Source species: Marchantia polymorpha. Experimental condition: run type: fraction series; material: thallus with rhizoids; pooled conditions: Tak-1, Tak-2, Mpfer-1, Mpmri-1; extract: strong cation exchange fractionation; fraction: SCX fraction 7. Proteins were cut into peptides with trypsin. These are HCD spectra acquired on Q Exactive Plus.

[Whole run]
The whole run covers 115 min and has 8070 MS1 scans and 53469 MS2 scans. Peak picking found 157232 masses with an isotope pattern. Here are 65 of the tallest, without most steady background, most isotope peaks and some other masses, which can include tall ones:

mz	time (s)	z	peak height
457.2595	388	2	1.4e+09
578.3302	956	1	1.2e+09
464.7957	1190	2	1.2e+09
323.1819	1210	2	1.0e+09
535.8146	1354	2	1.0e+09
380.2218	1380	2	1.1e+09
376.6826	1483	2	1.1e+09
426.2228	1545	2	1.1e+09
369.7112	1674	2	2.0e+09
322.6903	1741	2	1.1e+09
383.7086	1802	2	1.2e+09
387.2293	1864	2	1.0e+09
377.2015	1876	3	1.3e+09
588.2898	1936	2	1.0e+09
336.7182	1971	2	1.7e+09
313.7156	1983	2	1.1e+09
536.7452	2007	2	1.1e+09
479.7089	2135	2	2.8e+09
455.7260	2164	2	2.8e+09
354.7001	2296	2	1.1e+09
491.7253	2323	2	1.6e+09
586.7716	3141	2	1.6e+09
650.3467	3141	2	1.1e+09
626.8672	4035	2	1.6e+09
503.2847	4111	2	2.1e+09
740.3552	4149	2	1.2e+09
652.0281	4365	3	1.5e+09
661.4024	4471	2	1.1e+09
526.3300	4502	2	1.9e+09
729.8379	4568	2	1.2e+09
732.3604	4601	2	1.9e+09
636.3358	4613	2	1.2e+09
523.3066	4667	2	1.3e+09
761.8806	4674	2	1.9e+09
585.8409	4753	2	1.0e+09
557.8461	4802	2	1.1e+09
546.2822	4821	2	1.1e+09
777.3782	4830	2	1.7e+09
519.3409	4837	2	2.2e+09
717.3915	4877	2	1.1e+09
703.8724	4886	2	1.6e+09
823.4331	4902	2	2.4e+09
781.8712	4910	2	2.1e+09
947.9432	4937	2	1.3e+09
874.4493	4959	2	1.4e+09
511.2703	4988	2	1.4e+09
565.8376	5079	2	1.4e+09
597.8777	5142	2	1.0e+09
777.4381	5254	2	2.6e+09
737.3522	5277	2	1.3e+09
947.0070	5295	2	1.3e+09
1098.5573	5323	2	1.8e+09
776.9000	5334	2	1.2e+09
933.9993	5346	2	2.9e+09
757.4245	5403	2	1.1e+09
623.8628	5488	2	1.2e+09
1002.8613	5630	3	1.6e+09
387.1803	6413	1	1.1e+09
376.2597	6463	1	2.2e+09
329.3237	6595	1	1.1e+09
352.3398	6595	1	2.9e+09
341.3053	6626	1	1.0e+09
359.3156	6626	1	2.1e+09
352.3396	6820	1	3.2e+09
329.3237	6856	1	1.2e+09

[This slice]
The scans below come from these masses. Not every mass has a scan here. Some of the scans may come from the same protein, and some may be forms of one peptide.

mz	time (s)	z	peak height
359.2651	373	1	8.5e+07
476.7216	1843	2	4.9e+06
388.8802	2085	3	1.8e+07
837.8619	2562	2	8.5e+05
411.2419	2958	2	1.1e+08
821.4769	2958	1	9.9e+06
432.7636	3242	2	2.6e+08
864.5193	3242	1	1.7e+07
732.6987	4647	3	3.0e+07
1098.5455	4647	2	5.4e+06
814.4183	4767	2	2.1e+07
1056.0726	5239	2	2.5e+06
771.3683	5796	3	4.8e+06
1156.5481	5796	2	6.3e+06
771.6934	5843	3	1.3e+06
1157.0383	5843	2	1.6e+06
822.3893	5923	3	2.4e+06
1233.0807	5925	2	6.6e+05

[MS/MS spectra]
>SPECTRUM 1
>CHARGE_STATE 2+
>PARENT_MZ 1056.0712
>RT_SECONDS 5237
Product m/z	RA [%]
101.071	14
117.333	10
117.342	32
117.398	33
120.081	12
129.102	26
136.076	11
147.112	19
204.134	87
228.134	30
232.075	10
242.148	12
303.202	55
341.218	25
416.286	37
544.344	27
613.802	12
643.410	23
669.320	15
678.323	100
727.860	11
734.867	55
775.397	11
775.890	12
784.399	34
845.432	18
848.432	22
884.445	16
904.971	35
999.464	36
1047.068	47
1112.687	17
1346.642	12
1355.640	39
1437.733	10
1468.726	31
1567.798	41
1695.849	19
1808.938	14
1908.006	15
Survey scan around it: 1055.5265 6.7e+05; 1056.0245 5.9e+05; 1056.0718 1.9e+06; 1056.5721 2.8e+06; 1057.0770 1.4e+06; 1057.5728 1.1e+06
Labelled peaks:
imm Q	101.071
y_1-H2O	129.102
y_1	147.112
y_2	204.134
internal LN	228.134
internal LQ	242.148
y_3	303.202
internal IVQ	341.218
y_4	416.286
y_5	544.344
b_10++	613.802
y_6	643.410
b_11-H2O++	669.320
b_11++	678.323
b_12++	734.867
b_13-H2O++	775.397
b_13-NH3++	775.890
b_13++	784.399
b_14++	848.432
b_7	884.445
b_15++	904.971
b_8	999.464
precursor-H2O++	1047.068
b_11	1355.640
b_12	1468.726
b_13	1567.798
b_14	1695.849
b_15	1808.938
b_16	1908.006
Plausible peptides:
* EILQREDDLNEIVQLVGK: 0.99
From: V-type proton ATPase catalytic subunit A (AXG93_3506s1250, A0A176VMB8)

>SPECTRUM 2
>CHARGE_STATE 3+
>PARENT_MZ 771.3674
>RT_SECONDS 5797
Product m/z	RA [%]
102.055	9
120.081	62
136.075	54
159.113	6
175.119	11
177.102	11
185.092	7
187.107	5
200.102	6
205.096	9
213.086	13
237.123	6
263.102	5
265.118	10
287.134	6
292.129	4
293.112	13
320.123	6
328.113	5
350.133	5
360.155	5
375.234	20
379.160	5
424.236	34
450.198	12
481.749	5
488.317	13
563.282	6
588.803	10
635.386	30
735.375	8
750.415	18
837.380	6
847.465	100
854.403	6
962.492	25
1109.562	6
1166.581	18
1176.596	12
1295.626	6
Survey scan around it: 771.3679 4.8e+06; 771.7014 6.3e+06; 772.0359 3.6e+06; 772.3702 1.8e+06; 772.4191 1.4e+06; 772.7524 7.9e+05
Labelled peaks:
imm E	102.055
imm F	120.081
imm Y	136.075
y_1	175.119
internal GF-CO	177.102
internal DP-CO	185.092
internal GF	205.096
internal DP	213.086
a_2	237.123
internal FD	263.102
b_2	265.118
internal TNA	287.134
internal SGF	292.129
internal YE	293.112
internal GFD	320.123
internal DPD	328.113
internal YEG	350.133
internal FDP	360.155
y_3	375.234
b_3	379.160
y_7++	424.236
b_4	450.198
y_8++	481.749
y_4	488.317
b_5	563.282
y_5	635.386
y_6	750.415
b_8-NH3	837.380
y_7	847.465
b_8	854.403
y_8	962.492
y_9	1109.562
y_10	1166.581
y_11	1295.626
Plausible peptides:
* YTNALSGFYEGFDPDFISIR: 0.99
From: V-type proton ATPase catalytic subunit A (AXG93_3506s1250, A0A176VMB8)

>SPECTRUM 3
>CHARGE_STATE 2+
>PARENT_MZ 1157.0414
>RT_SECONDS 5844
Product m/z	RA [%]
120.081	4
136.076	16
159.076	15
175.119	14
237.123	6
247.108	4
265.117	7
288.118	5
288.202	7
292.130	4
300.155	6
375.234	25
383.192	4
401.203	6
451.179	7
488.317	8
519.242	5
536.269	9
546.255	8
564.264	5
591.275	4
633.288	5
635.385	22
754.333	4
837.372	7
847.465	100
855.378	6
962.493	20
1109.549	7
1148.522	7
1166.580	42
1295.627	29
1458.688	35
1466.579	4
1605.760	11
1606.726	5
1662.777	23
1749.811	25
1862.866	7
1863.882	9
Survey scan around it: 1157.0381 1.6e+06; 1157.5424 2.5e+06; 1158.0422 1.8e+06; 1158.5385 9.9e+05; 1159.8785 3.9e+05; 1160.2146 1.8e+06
Relative to scan 2, this peptide measures about 0.99 Da heavier. Recurring here: scan 2's y_3, y_4, y_5, y_7, y_8, y_9, y_10 and y_11. Moved by the same mass: that scan's b_4 to 451.179, b_5 to 564.264, b_8 to 855.378.
Labelled peaks:
imm F	120.081
imm Y	136.076
y_1	175.119
a_2	237.123
b_2-H2O	247.108
b_2	265.117
internal TN[Deamidated]A	288.118
y_2	288.202
internal SGF	292.130
internal N[Deamidated]AL	300.155
y_3	375.234
internal TN[Deamidated]AL	401.203
b_4	451.179
y_4	488.317
a_5	536.269
b_5-H2O	546.255
b_5	564.264
b_6-H2O	633.288
y_5	635.385
b_8-H2O	837.372
y_7	847.465
b_8	855.378
y_8	962.493
y_9	1109.549
precursor-NH3++	1148.522
y_10	1166.580
y_11	1295.627
y_12	1458.688
y_13	1605.760
y_14	1662.777
y_15	1749.811
Plausible peptides:
* YTN[Deamidated]ALSGFYEGFDPDFISIR: 0.95
From: V-type proton ATPase catalytic subunit A (AXG93_3506s1250, A0A176VMB8)

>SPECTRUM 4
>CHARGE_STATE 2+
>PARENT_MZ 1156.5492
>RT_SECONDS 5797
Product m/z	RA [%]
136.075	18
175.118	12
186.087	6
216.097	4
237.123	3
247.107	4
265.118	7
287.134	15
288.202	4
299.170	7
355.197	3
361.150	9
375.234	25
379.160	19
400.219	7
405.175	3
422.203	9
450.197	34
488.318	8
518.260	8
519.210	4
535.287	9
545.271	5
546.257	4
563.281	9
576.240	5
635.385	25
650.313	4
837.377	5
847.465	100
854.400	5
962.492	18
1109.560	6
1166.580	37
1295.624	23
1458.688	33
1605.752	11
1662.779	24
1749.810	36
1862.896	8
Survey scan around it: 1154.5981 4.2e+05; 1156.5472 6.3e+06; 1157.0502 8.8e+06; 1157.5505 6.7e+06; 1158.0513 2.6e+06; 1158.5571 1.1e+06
Same neutral mass as scan 2, at another charge and at about the same time. Shared peaks include that scan's y_3, y_4, y_5, y_7, y_8, y_9, y_10 and y_11.
Labelled peaks:
imm Y	136.075
y_1	175.118
internal NA	186.087
internal TN	216.097
a_2	237.123
b_2-H2O	247.107
b_2	265.118
internal TNA	287.134
y_2	288.202
internal NAL	299.170
b_3-H2O	361.150
y_3	375.234
b_3	379.160
internal TNAL	400.219
a_4	422.203
b_4	450.197
y_4	488.318
a_5	535.287
b_5-H2O	545.271
b_5-NH3	546.257
b_5	563.281
y_5	635.385
b_6	650.313
b_8-NH3	837.377
y_7	847.465
b_8	854.400
y_8	962.492
y_9	1109.560
y_10	1166.580
y_11	1295.624
y_12	1458.688
y_13	1605.752
y_14	1662.779
y_15	1749.810
y_16	1862.896
Plausible peptides:
* YTNALSGFYEGFDPDFISIR: 0.99
From: V-type proton ATPase catalytic subunit A (AXG93_3506s1250, A0A176VMB8)

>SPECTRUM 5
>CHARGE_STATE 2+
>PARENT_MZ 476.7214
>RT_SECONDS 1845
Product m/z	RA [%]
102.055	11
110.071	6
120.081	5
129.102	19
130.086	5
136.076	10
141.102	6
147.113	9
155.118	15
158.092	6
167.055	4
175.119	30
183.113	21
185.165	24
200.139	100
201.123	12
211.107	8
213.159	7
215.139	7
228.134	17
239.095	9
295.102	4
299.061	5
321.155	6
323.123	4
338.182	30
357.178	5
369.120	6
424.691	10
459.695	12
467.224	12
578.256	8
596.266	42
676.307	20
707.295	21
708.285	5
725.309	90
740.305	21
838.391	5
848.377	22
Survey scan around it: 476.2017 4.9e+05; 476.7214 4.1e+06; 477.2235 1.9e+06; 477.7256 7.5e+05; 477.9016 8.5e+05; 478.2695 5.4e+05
Labelled peaks:
imm E	102.055
imm Y	136.076
y_1-NH3	158.092
y_1	175.119
a_2	200.139
b_2-NH3	211.107
b_2	228.134
y_2-NH3	321.155
y_2	338.182
b_3	357.178
y_3	467.224
y_4-H2O	578.256
y_4	596.266
y_5-H2O	707.295
y_5-NH3	708.285
y_5	725.309
y_6	838.391
Plausible peptides:
* NLEEEYR: 0.99
From: V-type proton ATPase catalytic subunit A (AXG93_3506s1250, A0A176VMB8)

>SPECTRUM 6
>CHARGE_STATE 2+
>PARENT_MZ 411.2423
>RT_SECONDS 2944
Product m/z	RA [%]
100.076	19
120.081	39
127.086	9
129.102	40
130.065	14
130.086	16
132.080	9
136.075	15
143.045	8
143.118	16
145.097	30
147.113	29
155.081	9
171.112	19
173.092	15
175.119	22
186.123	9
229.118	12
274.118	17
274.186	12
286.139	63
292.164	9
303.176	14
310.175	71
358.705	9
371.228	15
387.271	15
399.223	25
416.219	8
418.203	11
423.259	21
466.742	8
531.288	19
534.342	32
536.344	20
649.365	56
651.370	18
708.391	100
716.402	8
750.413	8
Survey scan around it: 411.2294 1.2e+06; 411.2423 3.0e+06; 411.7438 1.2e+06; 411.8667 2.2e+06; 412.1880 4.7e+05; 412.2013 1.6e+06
Labelled peaks:
y_1-H2O	129.102
y_1-NH3	130.086
imm Y	136.075
a_2	143.118
y_1	147.113
b_2	171.112
internal DI	229.118
b_3	286.139
y_2-H2O	292.164
y_2	310.175
a_4	371.228
b_4	399.223
y_3	423.259
y_4	536.344
y_5	651.370
y_6	708.391
Plausible peptides:
* LGDIIYK: 0.99
From: V-type proton ATPase catalytic subunit A (AXG93_3506s1250, A0A176VMB8)
Probably co-isolated: DWTDGKLDGAR (3+, m/z 411.87): y_1 175.119, y_3 303.176, y_4 418.203, y_5 531.288, y_7 716.402

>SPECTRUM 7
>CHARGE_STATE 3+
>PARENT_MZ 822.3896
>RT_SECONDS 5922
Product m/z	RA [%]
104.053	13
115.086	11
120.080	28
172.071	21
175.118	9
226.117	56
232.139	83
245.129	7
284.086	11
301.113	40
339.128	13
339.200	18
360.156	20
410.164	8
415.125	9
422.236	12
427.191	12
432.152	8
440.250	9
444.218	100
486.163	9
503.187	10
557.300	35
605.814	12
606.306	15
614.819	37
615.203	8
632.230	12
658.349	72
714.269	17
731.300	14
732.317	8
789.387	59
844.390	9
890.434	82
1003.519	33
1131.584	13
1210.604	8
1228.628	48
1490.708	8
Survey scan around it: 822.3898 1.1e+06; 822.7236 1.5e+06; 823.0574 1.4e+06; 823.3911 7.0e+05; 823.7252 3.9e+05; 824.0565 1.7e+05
Labelled peaks:
imm M	104.053
imm F	120.080
b_2	172.071
y_1	175.118
internal PQ	226.117
y_2	232.139
internal LM	245.129
b_3-NH3	284.086
b_3	301.113
internal PQL	339.200
internal LMD	360.156
b_4-NH3	415.125
y_4-NH3	427.191
b_4	432.152
internal PQLT	440.250
y_4	444.218
b_5-NH3	486.163
b_5	503.187
y_5	557.300
y_11-H2O++	605.814
y_11-NH3++	606.306
y_11++	614.819
b_6-NH3	615.203
b_6	632.230
y_6	658.349
b_7-NH3	714.269
b_7	731.300
y_7	789.387
b_8	844.390
y_8	890.434
y_9	1003.519
y_10	1131.584
y_11	1228.628
Plausible peptides:
* GNEMAEVLMDFPQLTMTLPDGR: 0.99
From: V-type proton ATPase catalytic subunit A (AXG93_3506s1250, A0A176VMB8)

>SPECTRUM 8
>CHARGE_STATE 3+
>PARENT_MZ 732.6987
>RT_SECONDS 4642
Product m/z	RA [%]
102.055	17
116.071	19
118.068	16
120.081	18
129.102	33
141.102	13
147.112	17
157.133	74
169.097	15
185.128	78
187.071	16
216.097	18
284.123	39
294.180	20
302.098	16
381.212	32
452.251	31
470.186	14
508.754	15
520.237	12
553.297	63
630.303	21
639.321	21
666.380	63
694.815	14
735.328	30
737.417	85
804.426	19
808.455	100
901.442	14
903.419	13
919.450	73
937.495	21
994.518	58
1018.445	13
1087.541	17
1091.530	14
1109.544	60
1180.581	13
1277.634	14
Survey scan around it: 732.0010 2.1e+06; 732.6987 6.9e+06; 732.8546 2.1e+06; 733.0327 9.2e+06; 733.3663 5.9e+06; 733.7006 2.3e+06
Labelled peaks:
imm E	102.055
imm F	120.081
y_1-H2O	129.102
internal PA-CO	141.102
y_1	147.112
a_2	157.133
internal PA	169.097
b_2	185.128
internal AD	187.071
internal SQ	216.097
internal DPA	284.123
y_2	294.180
internal DGE	302.098
y_3	381.212
y_4	452.251
internal PADGE	470.186
b_9++	508.754
internal KFED	520.237
y_5	553.297
b_12++	630.303
y_13++	639.321
y_6	666.380
b_13++	694.815
y_7	737.417
b_7	804.426
y_8	808.455
b_8-H2O	901.442
b_8	919.450
y_9	937.495
y_10	994.518
b_10	1087.541
y_11-H2O	1091.530
y_11	1109.544
y_12	1180.581
y_13	1277.634
Plausible peptides:
* LASQKFEDPADGEAALTASFK: 0.99
From: V-type proton ATPase catalytic subunit A (AXG93_3506s1250, A0A176VMB8)

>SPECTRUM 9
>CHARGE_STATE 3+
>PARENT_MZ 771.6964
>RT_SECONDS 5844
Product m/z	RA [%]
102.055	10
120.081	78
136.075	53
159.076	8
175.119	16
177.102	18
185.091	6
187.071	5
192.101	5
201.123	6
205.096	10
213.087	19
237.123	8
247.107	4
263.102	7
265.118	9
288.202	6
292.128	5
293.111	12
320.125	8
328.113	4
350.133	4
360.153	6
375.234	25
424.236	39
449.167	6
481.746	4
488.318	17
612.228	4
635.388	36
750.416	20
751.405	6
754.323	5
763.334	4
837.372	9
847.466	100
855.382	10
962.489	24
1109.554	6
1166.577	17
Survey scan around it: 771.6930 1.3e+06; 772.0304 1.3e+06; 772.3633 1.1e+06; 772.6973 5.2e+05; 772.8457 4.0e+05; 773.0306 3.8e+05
The same neutral mass as scan 3, in a different charge state and at about the same time. The peaks in common include that scan's y_2, y_3, y_4, y_5, y_7, y_8, y_9 and y_10.
Labelled peaks:
imm E	102.055
imm F	120.081
imm Y	136.075
internal N[Deamidated]A-CO	159.076
y_1	175.119
internal GF-CO	177.102
internal DP-CO	185.091
internal N[Deamidated]A	187.071
internal LS	201.123
internal GF	205.096
internal DP	213.087
a_2	237.123
b_2-H2O	247.107
internal FD	263.102
b_2	265.118
y_2	288.202
internal SGF	292.128
internal YE	293.111
internal GFD	320.125
internal DPD	328.113
internal YEG	350.133
internal FDP	360.153
y_3	375.234
y_7++	424.236
internal EGFD	449.167
y_8++	481.746
y_4	488.318
y_5	635.388
y_6	750.416
b_8-H2O	837.372
y_7	847.466
b_8	855.382
y_8	962.489
y_9	1109.554
y_10	1166.577
Plausible peptides:
* YTN[Deamidated]ALSGFYEGFDPDFISIR: 0.85
From: V-type proton ATPase catalytic subunit A (AXG93_3506s1250, A0A176VMB8)

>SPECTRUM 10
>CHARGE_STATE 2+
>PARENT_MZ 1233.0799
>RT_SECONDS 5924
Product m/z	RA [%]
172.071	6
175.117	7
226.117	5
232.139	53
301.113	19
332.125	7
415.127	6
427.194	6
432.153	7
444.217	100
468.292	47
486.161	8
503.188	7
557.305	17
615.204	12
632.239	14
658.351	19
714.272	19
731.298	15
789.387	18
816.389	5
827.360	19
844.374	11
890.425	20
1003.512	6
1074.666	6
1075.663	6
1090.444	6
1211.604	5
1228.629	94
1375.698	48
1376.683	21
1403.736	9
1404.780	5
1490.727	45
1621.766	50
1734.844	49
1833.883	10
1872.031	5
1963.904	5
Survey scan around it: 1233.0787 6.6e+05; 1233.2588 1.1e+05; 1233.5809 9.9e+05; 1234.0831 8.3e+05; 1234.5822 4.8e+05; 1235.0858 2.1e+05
The same neutral mass as scan 7, in a different charge state and at about the same time. Shared peaks include scan 7's y_2, y_4, y_5, y_6, y_7, y_8, y_9 and y_11.
Labelled peaks:
b_2	172.071
y_1	175.117
internal PQ	226.117
y_2	232.139
b_3	301.113
internal EMA	332.125
b_4-NH3	415.127
y_4-NH3	427.194
b_4	432.153
y_4	444.217
b_5-NH3	486.161
b_5	503.188
y_5	557.305
b_6-NH3	615.204
b_6	632.239
y_6	658.351
b_7-NH3	714.272
b_7	731.298
y_7	789.387
a_8	816.389
b_8-NH3	827.360
b_8	844.374
y_8	890.425
y_9	1003.512
b_10	1090.444
y_11-NH3	1211.604
y_11	1228.629
y_12	1375.698
y_13	1490.727
y_14	1621.766
y_15	1734.844
y_16	1833.883
Plausible peptides:
* GNEMAEVLMDFPQLTMTLPDGR: 0.99
From: V-type proton ATPase catalytic subunit A (AXG93_3506s1250, A0A176VMB8)

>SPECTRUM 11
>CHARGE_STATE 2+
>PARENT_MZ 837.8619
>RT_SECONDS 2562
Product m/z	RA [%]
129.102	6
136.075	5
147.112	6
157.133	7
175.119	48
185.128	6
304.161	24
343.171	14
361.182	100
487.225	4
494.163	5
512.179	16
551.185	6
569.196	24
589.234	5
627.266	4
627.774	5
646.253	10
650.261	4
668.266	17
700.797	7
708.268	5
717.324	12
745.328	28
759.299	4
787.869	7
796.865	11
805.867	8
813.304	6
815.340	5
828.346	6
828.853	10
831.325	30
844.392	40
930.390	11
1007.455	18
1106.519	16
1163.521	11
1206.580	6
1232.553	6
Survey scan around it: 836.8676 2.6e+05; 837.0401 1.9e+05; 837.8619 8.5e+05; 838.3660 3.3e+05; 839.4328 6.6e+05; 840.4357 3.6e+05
Labelled peaks:
imm Y	136.075
y_1	175.119
y_2	304.161
y_3-H2O	343.171
y_3	361.182
y_4-H2O	494.163
y_4	512.179
y_5-H2O	551.185
y_5	569.196
b_5	589.234
b_6	646.253
y_6-H2O	650.261
y_6	668.266
a_7	717.324
b_7	745.328
precursor-H2O++	828.853
y_7	831.325
b_8	844.392
y_8	930.390
b_9	1007.455
b_10	1106.519
Plausible peptides:
* YSNSHGVVYVGC[Trioxidation]GER: 0.90
From: V-type proton ATPase catalytic subunit A (AXG93_3506s1250, A0A176VMB8)

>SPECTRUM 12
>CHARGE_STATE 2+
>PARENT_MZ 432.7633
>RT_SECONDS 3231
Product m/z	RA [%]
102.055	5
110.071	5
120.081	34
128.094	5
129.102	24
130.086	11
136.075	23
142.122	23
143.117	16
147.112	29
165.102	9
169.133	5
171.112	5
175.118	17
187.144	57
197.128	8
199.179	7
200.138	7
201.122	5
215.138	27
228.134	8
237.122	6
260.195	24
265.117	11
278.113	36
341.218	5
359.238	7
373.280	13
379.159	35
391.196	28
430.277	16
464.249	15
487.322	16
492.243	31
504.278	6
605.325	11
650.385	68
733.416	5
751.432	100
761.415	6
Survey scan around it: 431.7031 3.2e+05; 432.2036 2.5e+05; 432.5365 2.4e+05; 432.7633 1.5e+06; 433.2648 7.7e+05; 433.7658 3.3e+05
Labelled peaks:
y_1-H2O	129.102
y_1-NH3	130.086
imm Y	136.075
y_1	147.112
a_2	187.144
b_2-H2O	197.128
internal NI-CO	200.138
b_2	215.138
internal NI	228.134
internal TY-CO	237.122
y_2	260.195
internal TY	265.117
internal YN	278.113
internal NII	341.218
y_3	373.280
internal TYN	379.159
internal YNI	391.196
a_4	464.249
y_4	487.322
b_4	492.243
internal YNII	504.278
b_5	605.325
y_5	650.385
y_6-H2O	733.416
y_6	751.432
Plausible peptides:
* ITYNIIK: 0.99
From: V-type proton ATPase catalytic subunit A (AXG93_3506s1250, A0A176VMB8)

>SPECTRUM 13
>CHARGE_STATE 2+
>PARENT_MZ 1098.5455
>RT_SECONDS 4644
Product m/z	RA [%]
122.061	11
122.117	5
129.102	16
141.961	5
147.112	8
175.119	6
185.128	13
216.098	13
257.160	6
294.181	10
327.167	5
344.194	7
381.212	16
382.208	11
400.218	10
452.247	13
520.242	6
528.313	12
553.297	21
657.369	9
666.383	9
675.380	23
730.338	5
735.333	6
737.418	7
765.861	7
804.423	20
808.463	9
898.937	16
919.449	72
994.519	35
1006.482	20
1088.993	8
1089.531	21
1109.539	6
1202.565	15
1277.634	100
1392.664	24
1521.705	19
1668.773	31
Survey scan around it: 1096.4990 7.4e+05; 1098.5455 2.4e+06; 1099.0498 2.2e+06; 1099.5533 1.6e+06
The same neutral mass as scan 8, at another charge and at about the same time. The peaks in common include that scan's y_3, y_4, y_5, y_6, y_7, y_10, y_11 and y_13.
Labelled peaks:
y_1-H2O	129.102
y_1	147.112
b_2	185.128
internal SQ	216.098
internal QK	257.160
y_2	294.181
internal SQK	344.194
y_3	381.212
b_4-H2O	382.208
b_4	400.218
y_4	452.247
internal KFED	520.242
b_5	528.313
y_5	553.297
b_6-H2O	657.369
y_6	666.383
b_6	675.380
b_14++	730.338
y_7	737.418
b_15++	765.861
b_7	804.423
y_17++	898.937
b_8	919.449
y_10	994.519
y_19++	1006.482
precursor-H2O++	1089.531
y_11	1109.539
b_11	1202.565
y_13	1277.634
y_14	1392.664
y_15	1521.705
y_16	1668.773
Plausible peptides:
* LASQKFEDPADGEAALTASFK: 0.99
From: V-type proton ATPase catalytic subunit A (AXG93_3506s1250, A0A176VMB8)

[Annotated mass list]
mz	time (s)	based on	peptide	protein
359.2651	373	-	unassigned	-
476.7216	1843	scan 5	NLEEEYR	V-type proton ATPase catalytic subunit A (A0A176VMB8)
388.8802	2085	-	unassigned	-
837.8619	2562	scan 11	YSNSHGVVYVGC[Trioxidation]GER	V-type proton ATPase catalytic subunit A (A0A176VMB8)
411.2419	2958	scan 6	LGDIIYK	V-type proton ATPase catalytic subunit A (A0A176VMB8)
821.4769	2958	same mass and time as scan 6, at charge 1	LGDIIYK	V-type proton ATPase catalytic subunit A (A0A176VMB8)
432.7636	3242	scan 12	ITYNIIK	V-type proton ATPase catalytic subunit A (A0A176VMB8)
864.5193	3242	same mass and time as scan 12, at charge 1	ITYNIIK	V-type proton ATPase catalytic subunit A (A0A176VMB8)
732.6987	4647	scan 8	LASQKFEDPADGEAALTASFK	V-type proton ATPase catalytic subunit A (A0A176VMB8)
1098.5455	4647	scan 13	LASQKFEDPADGEAALTASFK	V-type proton ATPase catalytic subunit A (A0A176VMB8)
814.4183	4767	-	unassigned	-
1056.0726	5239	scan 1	EILQREDDLNEIVQLVGK	V-type proton ATPase catalytic subunit A (A0A176VMB8)
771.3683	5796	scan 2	YTNALSGFYEGFDPDFISIR	V-type proton ATPase catalytic subunit A (A0A176VMB8)
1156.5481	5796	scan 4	YTNALSGFYEGFDPDFISIR	V-type proton ATPase catalytic subunit A (A0A176VMB8)
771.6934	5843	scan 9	YTN[Deamidated]ALSGFYEGFDPDFISIR	V-type proton ATPase catalytic subunit A (A0A176VMB8)
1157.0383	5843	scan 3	YTN[Deamidated]ALSGFYEGFDPDFISIR	V-type proton ATPase catalytic subunit A (A0A176VMB8)
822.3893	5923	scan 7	GNEMAEVLMDFPQLTMTLPDGR	V-type proton ATPase catalytic subunit A (A0A176VMB8)
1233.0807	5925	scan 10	GNEMAEVLMDFPQLTMTLPDGR	V-type proton ATPase catalytic subunit A (A0A176VMB8)

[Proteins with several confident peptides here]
- Scans 1, 2, 3, 4, 5, 6, 7, 8, 9, 10, 11, 12 and 13: 8 peptides of V-type proton ATPase catalytic subunit A (AXG93_3506s1250, A0A176VMB8). These scans cover residues 302-338, 494-513, 518-535, 603-609, 612-639 and 651-657 of its 1372 residues.